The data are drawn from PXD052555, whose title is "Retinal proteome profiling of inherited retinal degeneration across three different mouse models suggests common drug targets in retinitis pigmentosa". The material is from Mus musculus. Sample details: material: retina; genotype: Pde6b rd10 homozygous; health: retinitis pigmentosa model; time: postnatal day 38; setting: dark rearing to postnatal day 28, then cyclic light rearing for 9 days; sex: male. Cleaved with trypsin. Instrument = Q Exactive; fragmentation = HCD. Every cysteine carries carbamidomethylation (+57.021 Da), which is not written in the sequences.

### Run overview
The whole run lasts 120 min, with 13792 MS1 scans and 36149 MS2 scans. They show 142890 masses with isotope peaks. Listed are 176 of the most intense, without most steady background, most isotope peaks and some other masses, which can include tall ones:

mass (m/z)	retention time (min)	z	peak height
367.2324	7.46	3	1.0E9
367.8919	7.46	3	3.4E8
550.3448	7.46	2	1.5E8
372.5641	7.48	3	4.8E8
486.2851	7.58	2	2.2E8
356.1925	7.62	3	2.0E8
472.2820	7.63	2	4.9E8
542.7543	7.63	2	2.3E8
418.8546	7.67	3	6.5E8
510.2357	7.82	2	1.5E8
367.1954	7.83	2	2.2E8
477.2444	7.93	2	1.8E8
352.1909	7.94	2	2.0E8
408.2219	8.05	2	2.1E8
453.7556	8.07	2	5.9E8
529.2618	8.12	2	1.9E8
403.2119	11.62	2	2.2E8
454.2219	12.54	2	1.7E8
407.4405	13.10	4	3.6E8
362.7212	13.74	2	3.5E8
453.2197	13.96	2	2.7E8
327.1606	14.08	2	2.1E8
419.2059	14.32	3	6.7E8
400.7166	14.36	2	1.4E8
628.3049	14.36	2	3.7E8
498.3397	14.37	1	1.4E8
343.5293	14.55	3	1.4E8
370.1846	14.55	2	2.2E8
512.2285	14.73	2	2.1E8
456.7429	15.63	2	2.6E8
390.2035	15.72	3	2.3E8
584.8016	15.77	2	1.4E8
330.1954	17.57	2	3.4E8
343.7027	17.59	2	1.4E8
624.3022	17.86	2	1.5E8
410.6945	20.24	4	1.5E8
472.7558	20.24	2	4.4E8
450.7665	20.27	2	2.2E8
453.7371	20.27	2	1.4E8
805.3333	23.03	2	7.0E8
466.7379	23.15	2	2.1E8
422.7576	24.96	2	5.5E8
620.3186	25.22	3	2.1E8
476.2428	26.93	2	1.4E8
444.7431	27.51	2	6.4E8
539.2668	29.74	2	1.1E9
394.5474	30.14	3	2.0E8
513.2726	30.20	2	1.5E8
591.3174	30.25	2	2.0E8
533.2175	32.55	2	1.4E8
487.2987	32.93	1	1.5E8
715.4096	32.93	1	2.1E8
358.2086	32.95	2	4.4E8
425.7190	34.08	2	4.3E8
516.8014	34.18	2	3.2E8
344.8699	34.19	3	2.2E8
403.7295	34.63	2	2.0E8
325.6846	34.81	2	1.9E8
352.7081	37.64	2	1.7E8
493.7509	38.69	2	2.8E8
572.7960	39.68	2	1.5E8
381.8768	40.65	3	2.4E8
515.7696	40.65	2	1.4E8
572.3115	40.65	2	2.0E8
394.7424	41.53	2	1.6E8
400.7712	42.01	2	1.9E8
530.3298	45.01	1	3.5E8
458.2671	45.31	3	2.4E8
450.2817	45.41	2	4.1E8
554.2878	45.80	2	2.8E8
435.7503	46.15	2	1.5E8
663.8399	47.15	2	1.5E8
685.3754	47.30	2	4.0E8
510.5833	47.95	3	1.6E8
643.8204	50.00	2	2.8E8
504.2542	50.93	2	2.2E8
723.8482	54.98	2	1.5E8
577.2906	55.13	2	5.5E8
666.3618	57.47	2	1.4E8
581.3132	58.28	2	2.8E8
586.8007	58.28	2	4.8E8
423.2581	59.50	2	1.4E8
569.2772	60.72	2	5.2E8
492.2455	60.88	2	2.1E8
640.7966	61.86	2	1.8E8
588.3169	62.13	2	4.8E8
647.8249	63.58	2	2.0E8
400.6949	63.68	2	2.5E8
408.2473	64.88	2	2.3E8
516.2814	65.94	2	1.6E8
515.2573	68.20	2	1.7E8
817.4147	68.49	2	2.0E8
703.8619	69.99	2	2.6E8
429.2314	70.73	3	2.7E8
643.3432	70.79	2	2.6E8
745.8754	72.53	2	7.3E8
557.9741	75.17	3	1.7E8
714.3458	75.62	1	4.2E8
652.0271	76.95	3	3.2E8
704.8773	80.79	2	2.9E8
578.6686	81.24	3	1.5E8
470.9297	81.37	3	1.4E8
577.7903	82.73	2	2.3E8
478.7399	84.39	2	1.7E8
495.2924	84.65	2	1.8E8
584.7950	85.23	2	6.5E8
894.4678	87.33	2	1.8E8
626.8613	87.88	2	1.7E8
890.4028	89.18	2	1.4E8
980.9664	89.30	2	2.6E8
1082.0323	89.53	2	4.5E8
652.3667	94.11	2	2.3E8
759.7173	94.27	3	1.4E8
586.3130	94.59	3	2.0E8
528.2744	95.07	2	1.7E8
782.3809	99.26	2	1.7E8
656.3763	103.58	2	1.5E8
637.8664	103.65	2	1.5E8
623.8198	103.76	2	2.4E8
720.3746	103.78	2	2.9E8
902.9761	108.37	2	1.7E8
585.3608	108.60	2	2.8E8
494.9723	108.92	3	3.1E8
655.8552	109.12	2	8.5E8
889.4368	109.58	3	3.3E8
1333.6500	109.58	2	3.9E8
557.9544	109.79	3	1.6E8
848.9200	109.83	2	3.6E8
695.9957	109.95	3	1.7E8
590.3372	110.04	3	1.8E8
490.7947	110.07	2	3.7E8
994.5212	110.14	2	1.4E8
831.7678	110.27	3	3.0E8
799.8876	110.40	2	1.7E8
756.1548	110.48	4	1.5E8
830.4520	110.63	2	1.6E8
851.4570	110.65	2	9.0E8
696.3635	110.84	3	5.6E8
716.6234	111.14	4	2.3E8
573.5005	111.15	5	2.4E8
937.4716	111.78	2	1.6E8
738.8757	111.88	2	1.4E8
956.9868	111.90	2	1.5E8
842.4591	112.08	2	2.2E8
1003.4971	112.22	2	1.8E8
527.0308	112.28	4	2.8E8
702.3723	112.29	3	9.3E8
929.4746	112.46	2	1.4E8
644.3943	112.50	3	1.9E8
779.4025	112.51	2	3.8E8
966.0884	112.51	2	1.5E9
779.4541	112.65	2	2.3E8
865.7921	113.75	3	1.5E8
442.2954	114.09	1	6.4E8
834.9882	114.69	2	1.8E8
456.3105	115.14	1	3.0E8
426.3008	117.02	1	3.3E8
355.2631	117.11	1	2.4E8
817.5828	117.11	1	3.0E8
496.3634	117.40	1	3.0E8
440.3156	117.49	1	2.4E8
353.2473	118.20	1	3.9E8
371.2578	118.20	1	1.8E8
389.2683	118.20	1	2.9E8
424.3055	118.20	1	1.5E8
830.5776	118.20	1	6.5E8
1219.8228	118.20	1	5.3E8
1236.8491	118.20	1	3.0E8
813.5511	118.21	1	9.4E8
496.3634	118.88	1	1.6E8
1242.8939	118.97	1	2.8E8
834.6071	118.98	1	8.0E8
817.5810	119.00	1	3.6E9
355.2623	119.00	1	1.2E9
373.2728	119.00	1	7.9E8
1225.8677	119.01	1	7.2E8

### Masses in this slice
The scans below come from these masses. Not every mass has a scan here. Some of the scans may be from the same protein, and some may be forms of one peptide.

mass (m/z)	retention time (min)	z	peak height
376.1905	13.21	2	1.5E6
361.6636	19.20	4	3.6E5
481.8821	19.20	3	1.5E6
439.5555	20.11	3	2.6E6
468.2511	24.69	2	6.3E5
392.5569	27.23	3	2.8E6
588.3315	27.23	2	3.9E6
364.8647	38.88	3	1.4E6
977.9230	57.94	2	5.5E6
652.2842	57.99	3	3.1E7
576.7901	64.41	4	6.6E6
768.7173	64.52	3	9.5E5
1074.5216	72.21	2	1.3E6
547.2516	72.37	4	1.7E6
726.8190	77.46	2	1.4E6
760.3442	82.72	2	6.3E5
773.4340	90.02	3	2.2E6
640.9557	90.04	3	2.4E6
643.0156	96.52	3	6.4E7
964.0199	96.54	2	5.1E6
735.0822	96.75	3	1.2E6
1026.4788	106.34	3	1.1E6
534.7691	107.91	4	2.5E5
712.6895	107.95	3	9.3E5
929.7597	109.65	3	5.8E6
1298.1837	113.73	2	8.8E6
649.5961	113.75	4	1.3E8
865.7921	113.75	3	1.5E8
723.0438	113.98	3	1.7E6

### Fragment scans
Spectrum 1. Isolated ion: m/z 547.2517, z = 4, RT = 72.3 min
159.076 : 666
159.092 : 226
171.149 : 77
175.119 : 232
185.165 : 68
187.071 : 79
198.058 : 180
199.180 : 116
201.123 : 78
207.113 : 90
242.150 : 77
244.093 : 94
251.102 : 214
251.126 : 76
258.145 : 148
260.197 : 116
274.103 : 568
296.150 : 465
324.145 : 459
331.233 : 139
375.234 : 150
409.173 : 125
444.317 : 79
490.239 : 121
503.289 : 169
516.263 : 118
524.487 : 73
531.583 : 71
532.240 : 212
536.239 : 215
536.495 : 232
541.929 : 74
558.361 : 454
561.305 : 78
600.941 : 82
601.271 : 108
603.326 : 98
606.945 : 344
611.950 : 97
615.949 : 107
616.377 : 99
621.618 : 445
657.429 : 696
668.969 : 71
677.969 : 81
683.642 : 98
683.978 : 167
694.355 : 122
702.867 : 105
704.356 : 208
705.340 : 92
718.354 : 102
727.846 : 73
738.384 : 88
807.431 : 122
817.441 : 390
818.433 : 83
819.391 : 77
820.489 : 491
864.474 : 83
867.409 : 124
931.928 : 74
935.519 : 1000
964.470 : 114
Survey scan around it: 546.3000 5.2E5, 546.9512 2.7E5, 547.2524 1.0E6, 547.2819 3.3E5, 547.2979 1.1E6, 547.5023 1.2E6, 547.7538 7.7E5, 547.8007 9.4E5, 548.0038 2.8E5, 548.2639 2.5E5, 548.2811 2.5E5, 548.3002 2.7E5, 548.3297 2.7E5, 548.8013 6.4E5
Ranked matches:
#1 HWPEWGSHAQTSQIQSIR, carrying a calcium ion in place of two protons (+37.947 Da) at an undetermined site: outside chance, 35%
Ion assignments: W immonium = 159.092; y1 = 175.119; a2 = 296.150; b2 = 324.145; y3 = 375.234; y4 = 503.289; y5 = 616.377; y16^3 = 621.618; y17^3 = 683.642; y17^3 isotope = 683.978; y16^2 = 931.928

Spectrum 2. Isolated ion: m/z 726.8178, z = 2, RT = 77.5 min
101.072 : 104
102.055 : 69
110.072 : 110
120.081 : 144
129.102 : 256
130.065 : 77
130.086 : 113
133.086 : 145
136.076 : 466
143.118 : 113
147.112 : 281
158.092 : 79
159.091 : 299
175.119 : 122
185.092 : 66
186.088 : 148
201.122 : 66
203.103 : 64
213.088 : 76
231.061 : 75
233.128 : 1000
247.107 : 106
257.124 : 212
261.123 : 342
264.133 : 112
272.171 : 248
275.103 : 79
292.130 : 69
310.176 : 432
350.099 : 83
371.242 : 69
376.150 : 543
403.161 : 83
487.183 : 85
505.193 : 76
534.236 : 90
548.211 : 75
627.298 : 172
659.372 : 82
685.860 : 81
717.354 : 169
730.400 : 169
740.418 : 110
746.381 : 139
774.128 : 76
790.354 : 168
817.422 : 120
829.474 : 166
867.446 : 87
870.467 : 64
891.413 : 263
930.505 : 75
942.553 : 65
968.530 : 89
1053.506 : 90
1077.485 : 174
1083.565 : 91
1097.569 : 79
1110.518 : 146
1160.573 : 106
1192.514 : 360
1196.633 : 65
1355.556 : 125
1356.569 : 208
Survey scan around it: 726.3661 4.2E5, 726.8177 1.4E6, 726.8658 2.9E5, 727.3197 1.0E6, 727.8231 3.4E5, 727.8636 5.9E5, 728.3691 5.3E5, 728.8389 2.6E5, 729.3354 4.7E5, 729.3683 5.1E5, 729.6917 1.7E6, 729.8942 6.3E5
Ranked matches:
#1 PYDWTYTTDYK: secure, 99%
Ion assignments: y1-H2O = 129.102; y1-NH3 = 130.086; Y immonium = 136.076; y1 = 147.112; W immonium = 159.091; int(TT-H2O) = 185.092; int(TT) = 203.103; a2 = 233.128; b2 = 261.123; y2 = 310.176; b3 = 376.150; int(DWT) = 403.161; y5 = 627.298; y6 = 790.354; y7 = 891.413; y8 = 1077.485; y9 = 1192.514

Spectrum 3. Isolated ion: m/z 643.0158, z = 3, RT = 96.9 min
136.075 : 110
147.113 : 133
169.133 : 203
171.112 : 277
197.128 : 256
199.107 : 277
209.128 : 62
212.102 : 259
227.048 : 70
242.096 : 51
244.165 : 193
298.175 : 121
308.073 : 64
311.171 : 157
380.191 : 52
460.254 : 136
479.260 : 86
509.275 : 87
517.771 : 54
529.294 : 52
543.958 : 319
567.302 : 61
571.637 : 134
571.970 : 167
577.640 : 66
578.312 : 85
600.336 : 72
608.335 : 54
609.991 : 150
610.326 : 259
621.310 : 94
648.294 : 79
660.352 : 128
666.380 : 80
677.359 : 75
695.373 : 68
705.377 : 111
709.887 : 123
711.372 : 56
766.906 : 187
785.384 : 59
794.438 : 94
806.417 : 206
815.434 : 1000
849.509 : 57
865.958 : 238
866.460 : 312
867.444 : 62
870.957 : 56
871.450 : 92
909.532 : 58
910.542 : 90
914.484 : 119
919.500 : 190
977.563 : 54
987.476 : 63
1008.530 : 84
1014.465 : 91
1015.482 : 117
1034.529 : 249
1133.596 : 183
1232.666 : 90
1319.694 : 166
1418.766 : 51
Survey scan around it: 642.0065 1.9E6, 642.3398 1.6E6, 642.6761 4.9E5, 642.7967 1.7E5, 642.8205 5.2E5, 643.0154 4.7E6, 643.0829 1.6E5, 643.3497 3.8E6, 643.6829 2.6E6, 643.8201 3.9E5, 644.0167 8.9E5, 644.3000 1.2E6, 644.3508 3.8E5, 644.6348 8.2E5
Ranked matches:
#1 VPTPNVSVVDLTCRLEK: secure, 99%
Ion assignments: y1 = 147.113; a2 = 169.133; int(PT-CO) = 171.112; b2 = 197.128; int(PT) = 199.107; int(PN) = 212.102; b3 = 298.175; int(PNV) = 311.171; y7^2 = 460.254; b5 = 509.275; y8^2 = 517.771; y14^3 = 543.958; y9^2 = 567.302; y15^3 = 577.640; b6 = 608.335; y16^3 = 609.991; y16^3 isotope = 610.326; y11^2 = 660.352; b7-H2O = 677.359; b7 = 695.373; y5 = 705.377; y12^2 = 709.887; y13^2 = 766.906; b8 = 794.438; y6 = 806.417; y14^2 = 815.434; y15^2 = 865.958; y15^2 isotope = 866.460; y16^2 = 914.484; y7 = 919.500; b10 = 1008.530; y8 = 1034.529; y9 = 1133.596; y10 = 1232.666; y11 = 1319.694; y12 = 1418.766

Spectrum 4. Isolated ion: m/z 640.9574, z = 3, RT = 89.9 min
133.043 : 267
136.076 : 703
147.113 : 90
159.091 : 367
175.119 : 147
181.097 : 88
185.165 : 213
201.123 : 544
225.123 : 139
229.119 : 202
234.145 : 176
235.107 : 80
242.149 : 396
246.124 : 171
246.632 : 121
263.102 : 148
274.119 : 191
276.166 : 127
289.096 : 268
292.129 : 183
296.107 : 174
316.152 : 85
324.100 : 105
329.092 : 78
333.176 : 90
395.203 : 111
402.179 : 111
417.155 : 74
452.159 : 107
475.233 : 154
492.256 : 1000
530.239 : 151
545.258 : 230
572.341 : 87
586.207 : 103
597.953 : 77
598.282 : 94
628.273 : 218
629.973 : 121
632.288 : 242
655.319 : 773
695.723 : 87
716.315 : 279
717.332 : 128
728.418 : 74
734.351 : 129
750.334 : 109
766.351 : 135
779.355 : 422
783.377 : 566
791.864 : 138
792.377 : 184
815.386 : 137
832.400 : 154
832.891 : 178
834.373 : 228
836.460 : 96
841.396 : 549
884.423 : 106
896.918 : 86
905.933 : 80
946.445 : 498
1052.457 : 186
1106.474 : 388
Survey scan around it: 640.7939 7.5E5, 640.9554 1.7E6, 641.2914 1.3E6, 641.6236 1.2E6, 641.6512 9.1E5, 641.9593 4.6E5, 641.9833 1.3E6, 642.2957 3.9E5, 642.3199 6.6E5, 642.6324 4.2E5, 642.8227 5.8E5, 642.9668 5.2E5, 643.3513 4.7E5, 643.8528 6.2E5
Ranked matches:
#1 IQCGAWVCYQYPGYR: secure, 99%
Ion assignments: C(cam) immonium = 133.043; Y immonium = 136.076; W immonium = 159.091; y1 = 175.119; b2-NH3 = 225.123; b2 = 242.149; y4^2 = 246.632; int(QC) = 289.096; int(YQ) = 292.129; int(CY-CO) = 296.107; int(CY) = 324.100; y3 = 395.203; b3 = 402.179; int(QCGA) = 417.155; int(CYQ) = 452.159; y4-NH3 = 475.233; y4 = 492.256; b5 = 530.239; y5 = 655.319; b6 = 716.315; y6-NH3 = 766.351; y6 = 783.377; b7 = 815.386; y7 = 946.445; y8 = 1106.474

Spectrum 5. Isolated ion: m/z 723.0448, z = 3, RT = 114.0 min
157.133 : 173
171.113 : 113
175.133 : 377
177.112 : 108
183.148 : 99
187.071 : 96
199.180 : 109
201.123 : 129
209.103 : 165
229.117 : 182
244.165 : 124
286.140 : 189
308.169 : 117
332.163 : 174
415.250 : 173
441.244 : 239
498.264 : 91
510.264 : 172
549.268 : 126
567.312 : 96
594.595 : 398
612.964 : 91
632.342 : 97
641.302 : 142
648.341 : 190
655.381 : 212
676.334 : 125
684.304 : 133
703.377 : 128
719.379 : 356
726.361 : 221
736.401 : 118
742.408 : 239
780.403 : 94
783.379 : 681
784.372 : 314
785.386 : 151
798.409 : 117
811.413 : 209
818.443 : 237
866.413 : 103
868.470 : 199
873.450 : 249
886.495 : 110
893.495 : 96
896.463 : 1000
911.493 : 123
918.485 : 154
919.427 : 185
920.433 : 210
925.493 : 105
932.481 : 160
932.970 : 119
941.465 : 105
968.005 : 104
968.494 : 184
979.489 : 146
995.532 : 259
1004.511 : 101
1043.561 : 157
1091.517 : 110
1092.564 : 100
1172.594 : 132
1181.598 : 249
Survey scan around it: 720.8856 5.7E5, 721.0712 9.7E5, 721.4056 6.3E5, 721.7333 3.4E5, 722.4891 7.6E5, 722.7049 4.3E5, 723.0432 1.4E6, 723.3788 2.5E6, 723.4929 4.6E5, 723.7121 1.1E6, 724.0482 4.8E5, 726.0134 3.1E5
Ranked matches:
#1 VIHDNFGIVEGLMTTVHAIT: secure, 99%
Ion assignments: int(VEG) = 286.140; y4 = 441.244; b9^2 = 498.264; b6 = 726.361; y7 = 742.408; b7 = 783.379; a8 = 868.470; y8 = 873.450; b8 = 896.463; b17^2 = 932.481; b18^2 = 968.005; b9 = 995.532; y10 = 1043.561; y11 = 1172.594; b11 = 1181.598

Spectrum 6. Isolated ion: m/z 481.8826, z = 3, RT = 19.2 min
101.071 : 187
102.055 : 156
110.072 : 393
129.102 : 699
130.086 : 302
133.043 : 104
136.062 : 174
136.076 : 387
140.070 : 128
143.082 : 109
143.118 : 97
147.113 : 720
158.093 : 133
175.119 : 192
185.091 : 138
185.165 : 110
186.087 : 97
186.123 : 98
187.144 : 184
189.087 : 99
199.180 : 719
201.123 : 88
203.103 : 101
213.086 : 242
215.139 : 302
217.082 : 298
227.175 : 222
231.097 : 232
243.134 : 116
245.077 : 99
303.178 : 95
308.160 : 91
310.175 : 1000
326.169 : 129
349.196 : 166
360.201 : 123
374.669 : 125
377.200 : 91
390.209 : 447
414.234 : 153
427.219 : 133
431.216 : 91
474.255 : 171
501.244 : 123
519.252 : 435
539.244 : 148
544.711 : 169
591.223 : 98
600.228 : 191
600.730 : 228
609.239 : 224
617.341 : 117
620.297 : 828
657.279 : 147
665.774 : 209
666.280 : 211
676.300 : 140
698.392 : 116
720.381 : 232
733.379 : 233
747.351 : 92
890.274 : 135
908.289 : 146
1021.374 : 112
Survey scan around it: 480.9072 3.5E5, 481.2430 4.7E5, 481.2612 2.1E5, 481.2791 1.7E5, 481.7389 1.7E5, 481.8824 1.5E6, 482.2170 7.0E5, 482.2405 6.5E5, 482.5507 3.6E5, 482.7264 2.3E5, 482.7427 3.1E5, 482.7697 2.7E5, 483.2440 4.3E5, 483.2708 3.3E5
Ranked matches:
#1 ILECDHHGGDYK: secure, 99%
Ion assignments: E immonium = 102.055; H immonium = 110.072; y1-H2O = 129.102; y1-NH3 = 130.086; C(cam) immonium = 133.043; Y immonium = 136.076; y1 = 147.113; a2 = 199.180; b2 = 227.175; y2 = 310.175; y5 = 539.244; y9^2 = 544.711; y10-H2O^2 = 600.228; y10-NH3^2 = 600.730; y10^2 = 609.239; y11^2 = 665.774; y11^2 isotope = 666.280; y6 = 676.300

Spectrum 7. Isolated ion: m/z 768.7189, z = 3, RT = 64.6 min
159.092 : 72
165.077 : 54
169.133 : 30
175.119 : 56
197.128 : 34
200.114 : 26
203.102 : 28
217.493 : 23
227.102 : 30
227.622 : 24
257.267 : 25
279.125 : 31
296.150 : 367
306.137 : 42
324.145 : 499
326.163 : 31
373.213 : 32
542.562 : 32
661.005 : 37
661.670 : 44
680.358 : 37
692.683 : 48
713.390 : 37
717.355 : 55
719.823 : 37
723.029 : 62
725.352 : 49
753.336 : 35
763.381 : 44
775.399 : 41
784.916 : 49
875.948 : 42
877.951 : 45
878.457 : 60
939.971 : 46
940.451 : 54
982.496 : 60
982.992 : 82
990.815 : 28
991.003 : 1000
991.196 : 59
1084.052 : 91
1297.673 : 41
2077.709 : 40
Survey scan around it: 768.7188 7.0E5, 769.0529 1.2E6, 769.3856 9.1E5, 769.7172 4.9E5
Ranked matches:
#1 HWPEWGSHAQTSQIQSIRR: probable, 90%
Ion assignments: W immonium = 159.092; y1 = 175.119; int(PE) = 227.102; a2 = 296.150; b2-H2O = 306.137; b2 = 324.145; y17^3 = 661.005; y18^3 = 723.029; y14^2 = 784.916; y15^2 = 877.951; y15^2 isotope = 878.457; y17-NH3^2 = 982.496; y17-NH3^2 isotope = 982.992; y17^2 = 991.003; y18^2 = 1084.052

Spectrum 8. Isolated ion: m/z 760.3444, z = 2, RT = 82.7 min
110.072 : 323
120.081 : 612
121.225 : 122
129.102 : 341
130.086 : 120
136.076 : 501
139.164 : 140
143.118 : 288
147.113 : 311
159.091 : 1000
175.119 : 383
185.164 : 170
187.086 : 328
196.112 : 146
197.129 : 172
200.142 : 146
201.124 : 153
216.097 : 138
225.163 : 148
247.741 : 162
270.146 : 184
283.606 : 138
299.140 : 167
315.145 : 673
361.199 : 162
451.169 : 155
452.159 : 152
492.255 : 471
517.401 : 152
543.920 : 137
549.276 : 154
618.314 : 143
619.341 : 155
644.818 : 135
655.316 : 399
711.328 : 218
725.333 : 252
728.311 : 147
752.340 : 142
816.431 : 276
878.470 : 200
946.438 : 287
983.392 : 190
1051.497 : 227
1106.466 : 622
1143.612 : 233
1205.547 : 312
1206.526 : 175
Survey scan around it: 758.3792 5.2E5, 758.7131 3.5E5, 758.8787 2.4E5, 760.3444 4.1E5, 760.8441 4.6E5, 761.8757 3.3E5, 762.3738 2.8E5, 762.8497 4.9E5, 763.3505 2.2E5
Relative to scan 4, this peptide measures about 401.18 Da lighter. The peaks in common include scan 4's y1, y4, y5, y7 and y8. Moved by the same mass: that scan's b6 to 315.145 (b3 here).
Ranked matches:
#1 GAWVCYQYPGYR: secure, 99%
Ion assignments: Y immonium = 136.076; W immonium = 159.091; y1 = 175.119; b3 = 315.145; int(CYQ) = 452.159; y4 = 492.255; y5 = 655.316; y7 = 946.438; y8 = 1106.466; y9 = 1205.547

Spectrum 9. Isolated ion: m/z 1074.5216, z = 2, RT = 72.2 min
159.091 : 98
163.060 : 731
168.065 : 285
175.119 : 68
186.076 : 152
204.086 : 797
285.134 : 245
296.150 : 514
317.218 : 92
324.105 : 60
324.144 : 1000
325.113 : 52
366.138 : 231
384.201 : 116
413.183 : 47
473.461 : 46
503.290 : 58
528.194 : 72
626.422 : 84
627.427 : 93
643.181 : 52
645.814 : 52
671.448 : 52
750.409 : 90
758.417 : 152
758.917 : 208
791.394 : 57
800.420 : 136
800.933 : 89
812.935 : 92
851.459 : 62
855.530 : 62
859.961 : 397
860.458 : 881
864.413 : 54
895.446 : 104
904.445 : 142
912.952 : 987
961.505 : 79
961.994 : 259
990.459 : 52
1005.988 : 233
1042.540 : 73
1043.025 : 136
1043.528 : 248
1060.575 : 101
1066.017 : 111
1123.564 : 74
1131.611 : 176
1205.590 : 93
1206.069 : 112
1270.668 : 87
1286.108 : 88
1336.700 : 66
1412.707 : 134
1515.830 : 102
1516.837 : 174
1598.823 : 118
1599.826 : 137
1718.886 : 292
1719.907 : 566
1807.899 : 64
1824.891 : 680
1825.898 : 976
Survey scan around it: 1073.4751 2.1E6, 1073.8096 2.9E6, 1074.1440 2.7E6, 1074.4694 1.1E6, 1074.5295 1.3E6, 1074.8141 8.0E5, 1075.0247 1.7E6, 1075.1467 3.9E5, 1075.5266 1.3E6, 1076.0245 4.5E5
Against scan 7, this peptide measures about 156.11 Da lighter. The peaks in common include scan 7's b2 and y1. Shifted by that mass, divided by the ion's charge: scan 7's y17^2 to 912.952 (y16^2 here), y18^2 to 1005.988 (y17^2 here).
Ranked matches:
#1 HWPEWGSHAQTSQIQSIR: secure, 99%
Ion assignments: W immonium = 159.091; y1 = 175.119; a2 = 296.150; b2 = 324.144; int(WPE) = 413.183; y4 = 503.290; y14-NH3^2 = 791.394; y15^2 = 864.413; y16-NH3^2 = 904.445; y16^2 = 912.952; y17^2 = 1005.988; y9-NH3 = 1043.528; y9 = 1060.575; p-NH3^2 = 1066.017; y10 = 1131.611; y13 = 1412.707; y14 = 1598.823; y14 isotope = 1599.826; y16-NH3 = 1807.899; y16 = 1824.891; y16 isotope = 1825.898

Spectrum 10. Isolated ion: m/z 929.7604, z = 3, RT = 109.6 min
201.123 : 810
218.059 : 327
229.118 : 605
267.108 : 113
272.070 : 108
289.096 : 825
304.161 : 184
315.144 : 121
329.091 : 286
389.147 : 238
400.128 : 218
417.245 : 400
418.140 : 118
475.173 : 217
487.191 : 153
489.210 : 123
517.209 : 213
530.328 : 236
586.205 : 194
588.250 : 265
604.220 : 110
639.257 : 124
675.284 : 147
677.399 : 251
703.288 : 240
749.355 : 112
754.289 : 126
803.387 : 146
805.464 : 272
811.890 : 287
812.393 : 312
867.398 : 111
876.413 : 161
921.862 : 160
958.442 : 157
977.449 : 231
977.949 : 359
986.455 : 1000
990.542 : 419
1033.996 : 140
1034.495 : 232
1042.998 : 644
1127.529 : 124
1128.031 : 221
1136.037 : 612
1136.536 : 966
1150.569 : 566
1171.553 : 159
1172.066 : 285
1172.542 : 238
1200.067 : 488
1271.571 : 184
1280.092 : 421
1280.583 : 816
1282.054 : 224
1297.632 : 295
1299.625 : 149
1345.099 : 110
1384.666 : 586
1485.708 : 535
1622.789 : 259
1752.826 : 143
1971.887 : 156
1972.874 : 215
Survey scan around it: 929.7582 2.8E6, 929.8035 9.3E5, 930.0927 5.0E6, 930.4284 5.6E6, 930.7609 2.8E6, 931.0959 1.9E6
Ranked matches:
#1 VECGAWIGYEHTSFCGQQFILER: secure, 99%
Ion assignments: a2 = 201.123; int(CG) = 218.059; b2 = 229.118; int(EH) = 267.108; int(CGA) = 289.096; y2 = 304.161; int(GAW) = 315.144; b3 = 389.147; y3 = 417.245; int(ECGA) = 418.140; int(CGAW) = 475.173; int(GYEH) = 487.191; a5 = 489.210; b5 = 517.209; y4 = 530.328; y5 = 677.399; b6 = 703.288; y13-NH3^2 = 803.387; y6 = 805.464; y13^2 = 811.890; y13^2 isotope = 812.393; y14-H2O^2 = 867.398; y14^2 = 876.413; y16-H2O^2 = 977.449; y16-NH3^2 = 977.949; y16^2 = 986.455; y8 = 990.542; y17-H2O^2 = 1033.996; y17-NH3^2 = 1034.495; y17^2 = 1042.998; y18-NH3^2 = 1127.529; y18-NH3^2 isotope = 1128.031; y18^2 = 1136.037; y18^2 isotope = 1136.536; y9 = 1150.569; y19^2 = 1171.553; y20^2 = 1200.067; y21-NH3^2 = 1271.571; y21^2 = 1280.092; y21^2 isotope = 1280.583; y10 = 1297.632; y11 = 1384.666; y12 = 1485.708; y13 = 1622.789; y16 = 1971.887

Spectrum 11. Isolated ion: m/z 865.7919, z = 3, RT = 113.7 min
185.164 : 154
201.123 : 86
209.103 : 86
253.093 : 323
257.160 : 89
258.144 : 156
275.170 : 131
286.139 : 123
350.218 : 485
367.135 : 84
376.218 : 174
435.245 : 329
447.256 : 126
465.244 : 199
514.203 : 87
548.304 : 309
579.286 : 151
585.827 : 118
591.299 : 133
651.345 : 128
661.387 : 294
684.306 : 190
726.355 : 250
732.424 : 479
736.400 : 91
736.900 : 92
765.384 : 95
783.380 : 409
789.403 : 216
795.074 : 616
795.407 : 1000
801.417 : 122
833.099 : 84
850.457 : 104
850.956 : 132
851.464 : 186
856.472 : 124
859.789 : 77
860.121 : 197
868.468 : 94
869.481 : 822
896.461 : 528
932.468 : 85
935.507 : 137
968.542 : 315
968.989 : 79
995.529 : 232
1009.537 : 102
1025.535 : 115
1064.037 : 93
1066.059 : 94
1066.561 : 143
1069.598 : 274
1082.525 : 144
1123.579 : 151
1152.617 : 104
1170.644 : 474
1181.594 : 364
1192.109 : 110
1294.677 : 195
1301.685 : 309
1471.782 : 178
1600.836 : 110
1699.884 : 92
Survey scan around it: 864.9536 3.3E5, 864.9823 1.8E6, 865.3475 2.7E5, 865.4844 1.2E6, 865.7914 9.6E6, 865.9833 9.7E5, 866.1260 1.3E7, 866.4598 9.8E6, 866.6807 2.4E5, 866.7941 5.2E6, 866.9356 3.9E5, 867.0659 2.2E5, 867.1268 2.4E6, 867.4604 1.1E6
Compared with scan 5, the neutral mass is about 428.24 Da heavier. The peaks in common include scan 5's b6, b7, b8, b9, b11 and b17^2. Moved by the same mass: scan 5's y4 to 869.481 (y8 here), y7 to 1170.644 (y11 here), y8 to 1301.685 (y12 here), y10 to 1471.782 (y14 here), y11 to 1600.836 (y15 here).
Ranked matches:
#1 VIHDNFGIVEGLMTTVHAITATQK: secure, 99%
Ion assignments: a2 = 185.164; int(TV) = 201.123; int(HA) = 209.103; int(HD) = 253.093; y2-H2O = 257.160; y2-NH3 = 258.144; y2 = 275.170; int(VEG) = 286.139; b3 = 350.218; int(HDN) = 367.135; y3 = 376.218; y8^2 = 435.245; y4 = 447.256; b4 = 465.244; int(HDNF) = 514.203; y5 = 548.304; b5 = 579.286; y11^2 = 585.827; b11^2 = 591.299; y12^2 = 651.345; y6 = 661.387; b6 = 726.355; y7 = 732.424; y14^2 = 736.400; y14^2 isotope = 736.900; b7 = 783.380; y22^3 = 795.074; y22^3 isotope = 795.407; y16^2 = 850.457; y16^2 isotope = 850.956; y8-H2O = 851.464; p-H2O^3 = 859.789; p-NH3^3 = 860.121; a8 = 868.468; y8 = 869.481; b8 = 896.461; b17^2 = 932.468; y18^2 = 935.507; y9 = 968.542; b9 = 995.529; y20^2 = 1066.059; y20^2 isotope = 1066.561; y10 = 1069.598; y21^2 = 1123.579; y11 = 1170.644; b11 = 1181.594; y22^2 = 1192.109; b12 = 1294.677; y12 = 1301.685; y14 = 1471.782; y15 = 1600.836

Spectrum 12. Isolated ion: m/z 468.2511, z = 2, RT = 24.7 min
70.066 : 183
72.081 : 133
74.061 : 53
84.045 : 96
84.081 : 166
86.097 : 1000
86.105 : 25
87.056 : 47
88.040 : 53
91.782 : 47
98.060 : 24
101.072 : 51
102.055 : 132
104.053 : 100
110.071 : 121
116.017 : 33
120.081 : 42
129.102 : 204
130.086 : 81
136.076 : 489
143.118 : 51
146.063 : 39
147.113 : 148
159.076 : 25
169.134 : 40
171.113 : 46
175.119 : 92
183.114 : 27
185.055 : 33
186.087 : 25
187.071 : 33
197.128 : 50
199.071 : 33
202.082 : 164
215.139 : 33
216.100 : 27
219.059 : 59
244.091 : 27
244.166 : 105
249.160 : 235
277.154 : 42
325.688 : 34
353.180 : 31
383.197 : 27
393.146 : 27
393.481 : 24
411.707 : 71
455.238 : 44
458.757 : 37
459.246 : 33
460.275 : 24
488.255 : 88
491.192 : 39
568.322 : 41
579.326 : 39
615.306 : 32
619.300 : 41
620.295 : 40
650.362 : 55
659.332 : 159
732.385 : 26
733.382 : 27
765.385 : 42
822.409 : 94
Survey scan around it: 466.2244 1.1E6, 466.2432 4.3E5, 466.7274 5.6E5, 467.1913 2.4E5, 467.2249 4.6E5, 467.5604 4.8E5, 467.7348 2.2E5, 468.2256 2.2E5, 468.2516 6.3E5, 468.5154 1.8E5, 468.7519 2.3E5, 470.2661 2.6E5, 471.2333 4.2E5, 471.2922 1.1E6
Ranked matches:
#1 IGDAFREK: secure, 99%
Ion assignments: E-H2O immonium = 84.045; K-NH3 immonium = 84.081; L/I immonium = 86.097; D immonium = 88.040; E immonium = 102.055; F immonium = 120.081; y1-H2O = 129.102; y1-NH3 = 130.086; a2 = 143.118; y1 = 147.113; b2 = 171.113; int(GDA) = 244.091; y5^2 = 325.688; y6^2 = 383.197; y7^2 = 411.707; p-H2O^2 = 459.246; y4 = 579.326; y5 = 650.362; y6 = 765.385; y7 = 822.409

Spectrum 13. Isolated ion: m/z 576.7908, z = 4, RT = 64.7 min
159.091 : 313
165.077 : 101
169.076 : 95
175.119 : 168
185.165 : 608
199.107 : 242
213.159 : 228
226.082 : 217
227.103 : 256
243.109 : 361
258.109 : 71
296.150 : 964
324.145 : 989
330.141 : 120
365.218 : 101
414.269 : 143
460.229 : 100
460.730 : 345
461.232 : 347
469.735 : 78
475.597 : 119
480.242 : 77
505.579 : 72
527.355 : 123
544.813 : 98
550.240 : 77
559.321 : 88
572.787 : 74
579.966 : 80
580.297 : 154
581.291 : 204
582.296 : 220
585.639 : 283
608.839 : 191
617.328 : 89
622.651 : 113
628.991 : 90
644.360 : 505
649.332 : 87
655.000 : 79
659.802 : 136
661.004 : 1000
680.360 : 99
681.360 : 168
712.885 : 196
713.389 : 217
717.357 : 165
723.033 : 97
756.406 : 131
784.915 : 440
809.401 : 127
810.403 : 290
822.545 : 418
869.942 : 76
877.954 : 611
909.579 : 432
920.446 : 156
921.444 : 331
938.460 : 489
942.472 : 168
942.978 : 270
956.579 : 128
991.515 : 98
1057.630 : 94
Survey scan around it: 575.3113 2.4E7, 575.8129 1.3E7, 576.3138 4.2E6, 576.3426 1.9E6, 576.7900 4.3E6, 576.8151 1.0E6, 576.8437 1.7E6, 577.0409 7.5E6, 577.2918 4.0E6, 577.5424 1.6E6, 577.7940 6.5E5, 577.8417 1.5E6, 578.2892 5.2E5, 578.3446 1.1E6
The same neutral mass as scan 7, at another charge and at about the same time. Recurring here: that scan's b2, y1, y14^2, y15^2, y17^3 and y18^3.
Ranked matches:
#1 HWPEWGSHAQTSQIQSIRR: secure, 99%
Ion assignments: W immonium = 159.091; y1 = 175.119; int(PE-CO) = 199.107; int(PE) = 227.103; a2 = 296.150; b2 = 324.145; y12^3 = 475.597; y9^2 = 544.813; b4 = 550.240; y15^3 = 585.639; y10^2 = 608.839; y11^2 = 644.360; y17^3 = 661.004; y12^2 = 712.885; y12^2 isotope = 713.389; y18^3 = 723.033; y13^2 = 756.406; y14^2 = 784.915; y15^2 = 877.954; y16^2 = 942.472; y16^2 isotope = 942.978
Another precursor seems to contribute: LVQEVTDFAK (2+, m/z 575.31): b2 = 213.159; y3 = 365.218; y4 = 480.242; y5 = 581.291; y6 = 680.360; y7 = 809.401

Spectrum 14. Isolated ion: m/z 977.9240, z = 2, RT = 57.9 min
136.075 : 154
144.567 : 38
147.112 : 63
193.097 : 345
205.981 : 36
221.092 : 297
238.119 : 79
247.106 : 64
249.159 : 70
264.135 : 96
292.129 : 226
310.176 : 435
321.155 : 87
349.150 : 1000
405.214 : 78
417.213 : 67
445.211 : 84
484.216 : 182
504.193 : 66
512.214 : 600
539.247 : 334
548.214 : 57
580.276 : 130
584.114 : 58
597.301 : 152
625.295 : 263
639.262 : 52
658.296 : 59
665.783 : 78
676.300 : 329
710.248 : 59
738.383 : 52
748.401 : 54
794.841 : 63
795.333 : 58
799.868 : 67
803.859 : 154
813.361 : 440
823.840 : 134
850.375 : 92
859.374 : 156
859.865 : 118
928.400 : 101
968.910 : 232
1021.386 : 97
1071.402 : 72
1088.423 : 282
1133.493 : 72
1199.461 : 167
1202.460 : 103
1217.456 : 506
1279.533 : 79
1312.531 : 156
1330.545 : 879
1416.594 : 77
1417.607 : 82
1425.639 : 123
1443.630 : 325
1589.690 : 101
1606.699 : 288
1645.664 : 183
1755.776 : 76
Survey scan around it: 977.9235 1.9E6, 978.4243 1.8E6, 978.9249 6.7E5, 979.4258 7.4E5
Compared with scan 6, the neutral mass is about 511.21 Da heavier. The peaks in common include that scan's y1, y2, y5, y6 and y11^2. Shifted by that mass: that scan's b2 to 738.383 (b6 here).
Ranked matches:
#1 GYQYILECDHHGGDYK: secure, 99%
Ion assignments: Y immonium = 136.075; y1 = 147.112; a2 = 193.097; b2 = 221.092; int(YQ-CO) = 264.135; int(YQ) = 292.129; y2 = 310.176; a3 = 321.155; b3 = 349.150; int(QYI) = 405.214; a4 = 484.216; b4 = 512.214; y5 = 539.247; a5 = 597.301; b5 = 625.295; y6-H2O = 658.296; y11^2 = 665.783; y6 = 676.300; b6 = 738.383; y13-H2O^2 = 794.841; y13-NH3^2 = 795.333; y13^2 = 803.859; y7 = 813.361; y14-NH3^2 = 859.374; y8 = 928.400; p-H2O^2 = 968.910; y9-NH3 = 1071.402; y9 = 1088.423; y10-H2O = 1199.461; y10 = 1217.456; b10 = 1279.533; y11-H2O = 1312.531; y11 = 1330.545; b11 = 1416.594; b11 isotope = 1417.607; y12-H2O = 1425.639; y12 = 1443.630; y13-NH3 = 1589.690; y13 = 1606.699; b14 = 1645.664

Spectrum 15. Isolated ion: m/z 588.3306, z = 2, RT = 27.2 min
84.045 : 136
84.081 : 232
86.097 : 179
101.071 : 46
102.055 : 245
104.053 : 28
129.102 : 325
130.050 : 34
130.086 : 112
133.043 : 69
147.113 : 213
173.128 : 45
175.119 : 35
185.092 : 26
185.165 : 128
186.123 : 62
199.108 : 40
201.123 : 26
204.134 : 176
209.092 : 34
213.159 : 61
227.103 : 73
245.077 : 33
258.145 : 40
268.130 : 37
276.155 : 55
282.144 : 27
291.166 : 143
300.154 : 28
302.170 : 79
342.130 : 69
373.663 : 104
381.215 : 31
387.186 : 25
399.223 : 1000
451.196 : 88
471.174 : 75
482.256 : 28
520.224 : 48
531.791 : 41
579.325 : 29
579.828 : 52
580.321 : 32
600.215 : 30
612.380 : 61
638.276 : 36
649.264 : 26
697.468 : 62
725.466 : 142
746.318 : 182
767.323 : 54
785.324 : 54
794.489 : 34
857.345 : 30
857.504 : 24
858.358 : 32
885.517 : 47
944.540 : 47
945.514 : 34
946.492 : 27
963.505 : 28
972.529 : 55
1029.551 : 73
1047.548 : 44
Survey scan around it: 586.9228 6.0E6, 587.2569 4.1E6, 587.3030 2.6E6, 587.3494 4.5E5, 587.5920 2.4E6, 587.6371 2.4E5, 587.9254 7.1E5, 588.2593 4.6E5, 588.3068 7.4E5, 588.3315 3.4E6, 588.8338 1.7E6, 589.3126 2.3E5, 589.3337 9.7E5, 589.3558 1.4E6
Ranked matches:
#1 LVTRAAICSGK: secure, 99%
Ion assignments: K-NH3 immonium = 84.081; L/I immonium = 86.097; y1-H2O = 129.102; y1-NH3 = 130.086; C(cam) immonium = 133.043; y1 = 147.113; a2 = 185.165; y2-H2O = 186.123; y2 = 204.134; b2 = 213.159; y3 = 291.166; y4 = 451.196; y9^2 = 482.256; y10^2 = 531.791; p-H2O^2 = 579.325; b6 = 612.380; a7 = 697.468; b7 = 725.466; a9 = 944.540; y9 = 963.505; b9 = 972.529; b10 = 1029.551

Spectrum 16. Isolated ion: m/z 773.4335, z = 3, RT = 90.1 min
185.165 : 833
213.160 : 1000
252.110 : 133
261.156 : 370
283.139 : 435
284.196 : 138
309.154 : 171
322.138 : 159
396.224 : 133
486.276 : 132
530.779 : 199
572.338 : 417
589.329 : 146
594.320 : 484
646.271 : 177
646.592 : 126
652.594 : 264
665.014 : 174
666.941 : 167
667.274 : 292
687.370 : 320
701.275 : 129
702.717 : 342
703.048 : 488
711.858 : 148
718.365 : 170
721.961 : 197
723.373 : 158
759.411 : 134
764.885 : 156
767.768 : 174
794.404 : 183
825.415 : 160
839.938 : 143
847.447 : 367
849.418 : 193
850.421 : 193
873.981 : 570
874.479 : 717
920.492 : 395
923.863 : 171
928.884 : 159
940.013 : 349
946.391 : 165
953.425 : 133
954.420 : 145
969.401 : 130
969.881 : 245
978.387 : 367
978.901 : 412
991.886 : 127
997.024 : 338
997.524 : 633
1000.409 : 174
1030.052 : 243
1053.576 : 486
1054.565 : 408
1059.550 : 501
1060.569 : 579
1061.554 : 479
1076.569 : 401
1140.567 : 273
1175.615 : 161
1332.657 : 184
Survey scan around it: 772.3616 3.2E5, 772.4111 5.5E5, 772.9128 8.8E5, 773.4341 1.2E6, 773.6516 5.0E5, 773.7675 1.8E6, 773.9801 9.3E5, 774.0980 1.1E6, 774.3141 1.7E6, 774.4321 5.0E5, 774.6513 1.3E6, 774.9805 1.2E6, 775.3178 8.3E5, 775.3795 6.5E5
Ranked matches:
#1 LVINGKPITIFQERDPTNIK plus a sodium ion in place of a proton (+21.982 Da), site not determined: uncertain, 40%
Ion assignments: a2 = 185.165; b2 = 213.160; y5 = 572.338; y6 = 687.370; y18^3 = 702.717; y18^3 isotope = 703.048; p-NH3^3 = 767.768; y14^2 = 847.447; b15^2 = 873.981; b15^2 isotope = 874.479; y16^2 = 940.013; y17^2 = 997.024; y17^2 isotope = 997.524; b18^2 = 1030.052; y18^2 = 1053.576

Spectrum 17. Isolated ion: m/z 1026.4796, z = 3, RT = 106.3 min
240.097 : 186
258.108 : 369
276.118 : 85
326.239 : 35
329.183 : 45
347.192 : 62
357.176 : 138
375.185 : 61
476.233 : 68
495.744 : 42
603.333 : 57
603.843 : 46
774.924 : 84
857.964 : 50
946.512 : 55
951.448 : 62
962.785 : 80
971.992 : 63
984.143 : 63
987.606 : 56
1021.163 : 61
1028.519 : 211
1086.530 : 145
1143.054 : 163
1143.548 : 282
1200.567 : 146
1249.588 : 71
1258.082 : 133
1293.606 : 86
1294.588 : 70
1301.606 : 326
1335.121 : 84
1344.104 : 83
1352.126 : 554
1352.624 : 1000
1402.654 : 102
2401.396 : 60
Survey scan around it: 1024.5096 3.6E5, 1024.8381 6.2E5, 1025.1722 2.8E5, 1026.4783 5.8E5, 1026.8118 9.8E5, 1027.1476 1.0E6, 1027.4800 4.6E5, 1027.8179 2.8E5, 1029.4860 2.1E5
Ranked matches:
#1 SSTVTSDDNDNEYTTELELSPFSTIRR: probable, 90%
Ion assignments: b3-H2O = 258.108; b3 = 276.118; a4 = 347.192; b4-H2O = 357.176; b4 = 375.185; b5 = 476.233; y10^2 = 603.333; y13^2 = 774.924; y8-NH3 = 946.512; y17^2 = 1028.519; y19^2 = 1143.054; y19^2 isotope = 1143.548; y20^2 = 1200.567; y21^2 = 1258.082; y22^2 = 1301.606; y23^2 = 1352.126; y23^2 isotope = 1352.624

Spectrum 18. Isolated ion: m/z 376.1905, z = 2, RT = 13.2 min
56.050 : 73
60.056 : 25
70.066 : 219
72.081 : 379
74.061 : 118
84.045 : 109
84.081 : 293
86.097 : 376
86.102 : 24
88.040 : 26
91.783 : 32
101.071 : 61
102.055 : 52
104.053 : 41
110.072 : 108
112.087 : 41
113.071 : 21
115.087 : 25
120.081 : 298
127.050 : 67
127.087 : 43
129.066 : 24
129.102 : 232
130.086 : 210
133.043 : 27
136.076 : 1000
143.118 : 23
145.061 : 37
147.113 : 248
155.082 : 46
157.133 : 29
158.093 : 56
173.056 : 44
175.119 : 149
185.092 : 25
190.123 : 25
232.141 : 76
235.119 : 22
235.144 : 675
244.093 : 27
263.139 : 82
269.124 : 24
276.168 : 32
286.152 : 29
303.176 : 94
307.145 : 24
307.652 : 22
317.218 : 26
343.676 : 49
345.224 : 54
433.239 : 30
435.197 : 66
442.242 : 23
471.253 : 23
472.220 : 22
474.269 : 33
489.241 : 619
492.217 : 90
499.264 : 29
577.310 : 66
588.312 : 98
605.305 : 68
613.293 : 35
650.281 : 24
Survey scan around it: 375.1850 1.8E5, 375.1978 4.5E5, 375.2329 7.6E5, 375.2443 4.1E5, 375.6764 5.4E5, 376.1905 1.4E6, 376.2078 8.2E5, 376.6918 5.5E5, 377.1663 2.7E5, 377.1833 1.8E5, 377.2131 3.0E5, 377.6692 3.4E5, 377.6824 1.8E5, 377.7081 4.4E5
Ranked matches:
#1 YVGEGAR: probable, 95%
Ion assignments: V immonium = 72.081; E-H2O immonium = 84.045; int(GA-CO) = 101.071; E immonium = 102.055; R-NH3 immonium = 112.087; int(GA) = 129.066; Y immonium = 136.076; y1-NH3 = 158.093; y1 = 175.119; a2 = 235.144; int(GEG) = 244.093; b2 = 263.139; y3-NH3 = 286.152; y3 = 303.176; y5-NH3 = 472.220; y5 = 489.241; y6 = 588.312

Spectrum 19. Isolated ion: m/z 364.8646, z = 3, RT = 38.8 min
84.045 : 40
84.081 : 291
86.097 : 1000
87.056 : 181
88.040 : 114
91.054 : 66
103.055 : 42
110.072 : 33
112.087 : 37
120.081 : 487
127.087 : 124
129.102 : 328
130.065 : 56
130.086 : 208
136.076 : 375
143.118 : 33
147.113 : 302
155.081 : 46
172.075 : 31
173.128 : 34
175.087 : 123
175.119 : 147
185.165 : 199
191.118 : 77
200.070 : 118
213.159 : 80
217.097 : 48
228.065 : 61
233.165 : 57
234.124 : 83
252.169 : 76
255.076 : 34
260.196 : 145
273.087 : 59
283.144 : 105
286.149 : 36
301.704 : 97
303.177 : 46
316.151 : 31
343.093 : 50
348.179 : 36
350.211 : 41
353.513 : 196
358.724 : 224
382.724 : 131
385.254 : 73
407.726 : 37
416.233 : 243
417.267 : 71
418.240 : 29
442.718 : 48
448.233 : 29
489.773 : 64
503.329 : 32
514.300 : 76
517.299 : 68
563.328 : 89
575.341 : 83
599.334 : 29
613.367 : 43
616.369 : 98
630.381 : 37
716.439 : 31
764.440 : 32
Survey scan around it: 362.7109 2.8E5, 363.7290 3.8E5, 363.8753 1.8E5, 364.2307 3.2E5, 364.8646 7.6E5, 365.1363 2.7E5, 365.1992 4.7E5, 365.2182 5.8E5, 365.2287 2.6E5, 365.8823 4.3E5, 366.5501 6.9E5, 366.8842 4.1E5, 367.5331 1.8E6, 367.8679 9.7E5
Ranked matches:
#1 NFDNVRSLK: secure, 99%
Ion assignments: K-NH3 immonium = 84.081; L/I immonium = 86.097; a1 = 87.056; D immonium = 88.040; R-NH3 immonium = 112.087; F immonium = 120.081; y1-H2O = 129.102; y1-NH3 = 130.086; y1 = 147.113; a2 = 234.124; y4^2 = 252.169; y2 = 260.196; y5^2 = 301.704; y6-NH3^2 = 350.211; y6^2 = 358.724; y7-NH3^2 = 407.726; y7^2 = 416.233; y8^2 = 489.773; y4 = 503.329; y6 = 716.439

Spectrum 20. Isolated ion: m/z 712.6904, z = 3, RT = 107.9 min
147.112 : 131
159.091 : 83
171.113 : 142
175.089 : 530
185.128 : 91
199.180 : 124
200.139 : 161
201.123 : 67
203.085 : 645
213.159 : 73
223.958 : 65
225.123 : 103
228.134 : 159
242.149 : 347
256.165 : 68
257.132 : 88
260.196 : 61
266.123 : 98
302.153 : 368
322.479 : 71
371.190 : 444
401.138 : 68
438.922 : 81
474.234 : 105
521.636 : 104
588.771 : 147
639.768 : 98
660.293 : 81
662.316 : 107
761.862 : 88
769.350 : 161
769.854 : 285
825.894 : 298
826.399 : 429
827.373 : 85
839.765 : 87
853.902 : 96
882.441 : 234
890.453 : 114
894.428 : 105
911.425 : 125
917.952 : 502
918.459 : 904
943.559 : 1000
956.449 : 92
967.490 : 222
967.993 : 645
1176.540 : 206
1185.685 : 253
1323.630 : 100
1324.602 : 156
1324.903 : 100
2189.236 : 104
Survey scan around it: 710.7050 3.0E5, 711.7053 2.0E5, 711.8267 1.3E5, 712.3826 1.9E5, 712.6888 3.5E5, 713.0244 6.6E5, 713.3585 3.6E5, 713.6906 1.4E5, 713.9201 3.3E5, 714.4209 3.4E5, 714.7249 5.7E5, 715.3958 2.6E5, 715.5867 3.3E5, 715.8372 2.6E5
Ranked matches:
#1 AMVALIDVFHQYSGREGDK: secure, 99%
Ion assignments: y1 = 147.112; a2 = 175.089; b2 = 203.085; b3 = 302.153; y10^2 = 588.771; y11^2 = 662.316; y13^2 = 769.350; y13^2 isotope = 769.854; y14^2 = 825.894; y14^2 isotope = 826.399; y15^2 = 882.441; y8 = 911.425; y16^2 = 917.952; y16^2 isotope = 918.459; y17^2 = 967.490; y10 = 1176.540

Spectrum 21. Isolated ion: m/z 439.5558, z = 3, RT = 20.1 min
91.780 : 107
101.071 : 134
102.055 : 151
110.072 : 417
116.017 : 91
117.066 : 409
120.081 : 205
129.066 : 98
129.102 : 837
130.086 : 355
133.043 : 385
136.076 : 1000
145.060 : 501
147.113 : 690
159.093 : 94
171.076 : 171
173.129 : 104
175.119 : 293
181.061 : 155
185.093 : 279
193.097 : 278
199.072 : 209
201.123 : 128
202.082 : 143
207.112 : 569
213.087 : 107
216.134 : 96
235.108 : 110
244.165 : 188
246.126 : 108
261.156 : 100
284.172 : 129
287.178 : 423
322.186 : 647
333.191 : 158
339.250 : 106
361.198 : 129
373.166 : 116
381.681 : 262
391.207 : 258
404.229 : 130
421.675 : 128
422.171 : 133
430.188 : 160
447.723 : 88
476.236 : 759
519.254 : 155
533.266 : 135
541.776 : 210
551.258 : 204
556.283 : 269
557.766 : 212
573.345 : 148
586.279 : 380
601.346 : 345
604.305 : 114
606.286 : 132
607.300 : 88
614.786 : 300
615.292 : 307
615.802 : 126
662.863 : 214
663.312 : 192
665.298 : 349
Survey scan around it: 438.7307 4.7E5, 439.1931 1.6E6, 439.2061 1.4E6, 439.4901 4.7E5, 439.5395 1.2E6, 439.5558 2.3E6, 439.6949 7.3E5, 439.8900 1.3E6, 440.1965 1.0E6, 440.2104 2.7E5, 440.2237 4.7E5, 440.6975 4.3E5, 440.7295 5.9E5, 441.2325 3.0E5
Ranked matches:
#1 SFRPICSANHK: secure, 99%
Ion assignments: H immonium = 110.072; F immonium = 120.081; y1-H2O = 129.102; y1-NH3 = 130.086; C(cam) immonium = 133.043; y1 = 147.113; a2 = 207.112; b2 = 235.108; y2 = 284.172; b3 = 391.207; y9-NH3^2 = 533.266; y9^2 = 541.776; y5 = 556.283; b5 = 601.346

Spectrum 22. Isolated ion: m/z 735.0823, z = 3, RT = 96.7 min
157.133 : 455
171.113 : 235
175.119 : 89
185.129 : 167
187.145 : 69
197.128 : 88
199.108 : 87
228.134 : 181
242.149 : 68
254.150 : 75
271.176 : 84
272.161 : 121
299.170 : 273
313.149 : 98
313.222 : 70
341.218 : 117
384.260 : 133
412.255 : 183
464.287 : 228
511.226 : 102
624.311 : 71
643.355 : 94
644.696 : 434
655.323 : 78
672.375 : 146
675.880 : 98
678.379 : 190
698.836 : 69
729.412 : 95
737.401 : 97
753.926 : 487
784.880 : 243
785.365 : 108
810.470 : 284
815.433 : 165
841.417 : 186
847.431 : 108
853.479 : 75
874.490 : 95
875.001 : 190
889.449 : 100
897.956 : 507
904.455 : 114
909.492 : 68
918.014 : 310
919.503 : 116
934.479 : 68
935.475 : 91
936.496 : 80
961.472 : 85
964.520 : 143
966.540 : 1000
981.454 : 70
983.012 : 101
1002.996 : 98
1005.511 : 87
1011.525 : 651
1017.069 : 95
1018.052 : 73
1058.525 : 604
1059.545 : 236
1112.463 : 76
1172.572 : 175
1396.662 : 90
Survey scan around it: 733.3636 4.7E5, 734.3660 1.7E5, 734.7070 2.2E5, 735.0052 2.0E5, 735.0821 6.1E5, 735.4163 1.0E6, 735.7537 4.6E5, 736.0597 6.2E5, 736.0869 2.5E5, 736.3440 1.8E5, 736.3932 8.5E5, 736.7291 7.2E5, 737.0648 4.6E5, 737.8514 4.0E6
Ranked matches:
#1 GLTPSQIGVILRDSHGVAQVR: probable, 90%
Ion assignments: b2 = 171.113; y1 = 175.119; int(GVA) = 228.134; b3-H2O = 254.150; b3 = 272.161; int(QIG) = 299.170; int(PSQ) = 313.149; y18^3 = 644.696; b13^2 = 675.880; y19^3 = 678.379; p-NH3^3 = 729.412; y14^2 = 753.926; y15^2 = 810.470; b9 = 853.479; y16^2 = 874.490; y17-NH3^2 = 909.492; y17^2 = 918.014; y18^2 = 966.540; y19^2 = 1017.069

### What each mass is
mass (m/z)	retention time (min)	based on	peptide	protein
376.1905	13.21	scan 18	YVGEGAR	Psmc2
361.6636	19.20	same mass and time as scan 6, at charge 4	ILECDHHGGDYK	Cryba1
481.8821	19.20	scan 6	ILECDHHGGDYK	Cryba1
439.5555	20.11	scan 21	SFRPICSANHK	Cryba1
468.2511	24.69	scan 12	IGDAFREK	Aldh7a1
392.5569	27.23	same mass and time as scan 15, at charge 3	LVTRAAICSGK	Gapdh
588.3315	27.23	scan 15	LVTRAAICSGK	Gapdh
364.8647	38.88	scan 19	NFDNVRSLK	Cryba1
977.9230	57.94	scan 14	GYQYILECDHHGGDYK	Cryba1
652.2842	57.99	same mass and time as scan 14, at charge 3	GYQYILECDHHGGDYK	Cryba1
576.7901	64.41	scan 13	HWPEWGSHAQTSQIQSIRR	Cryba1
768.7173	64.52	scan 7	HWPEWGSHAQTSQIQSIRR	Cryba1
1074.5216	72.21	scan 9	HWPEWGSHAQTSQIQSIR	Cryba1
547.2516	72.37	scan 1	HWPEWGSHAQTSQIQSIR + a calcium ion in place of two protons (+37.947 Da) (site open) (only a guess)	Cryba1, if the peptide is right
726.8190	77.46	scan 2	PYDWTYTTDYK	Tiprl
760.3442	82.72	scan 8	GAWVCYQYPGYR	Cryba1
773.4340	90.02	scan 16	LVINGKPITIFQERDPTNIK with a sodium ion in place of a proton (+21.982 Da); the site is not settled (only a guess)	Gapdh, if the peptide is right
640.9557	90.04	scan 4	IQCGAWVCYQYPGYR	Cryba1
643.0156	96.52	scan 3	VPTPNVSVVDLTCRLEK	Gapdh
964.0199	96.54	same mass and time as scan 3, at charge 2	VPTPNVSVVDLTCRLEK	Gapdh
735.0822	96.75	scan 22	GLTPSQIGVILRDSHGVAQVR	Rps13
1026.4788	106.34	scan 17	SSTVTSDDNDNEYTTELELSPFSTIRR	Gpr37
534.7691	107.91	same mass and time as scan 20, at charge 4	AMVALIDVFHQYSGREGDK	S100b
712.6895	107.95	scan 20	AMVALIDVFHQYSGREGDK	S100b
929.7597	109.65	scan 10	VECGAWIGYEHTSFCGQQFILER	Cryba1
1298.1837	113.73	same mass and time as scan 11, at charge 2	VIHDNFGIVEGLMTTVHAITATQK	Gapdh
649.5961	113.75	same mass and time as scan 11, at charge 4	VIHDNFGIVEGLMTTVHAITATQK	Gapdh
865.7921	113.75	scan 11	VIHDNFGIVEGLMTTVHAITATQK	Gapdh
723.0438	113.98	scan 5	VIHDNFGIVEGLMTTVHAIT	Gapdh

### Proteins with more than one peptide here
- Scans 3, 5, 11 and 15: 4 peptides of Glyceraldehyde-3-phosphate dehydrogenase (Gapdh, P16858). These scans cover residues 15-25, 161-184 and 233-249 of its 333 residues. Scan 16 may belong here too.
- Scans 4, 6, 7, 8, 9, 10, 13, 14, 19 and 21: 9 peptides of Beta-crystallin A1 (Cryba1, P02525). These scans cover residues 42-73, 95-105 and 146-195 of its 198 residues. Scan 1 may belong here too.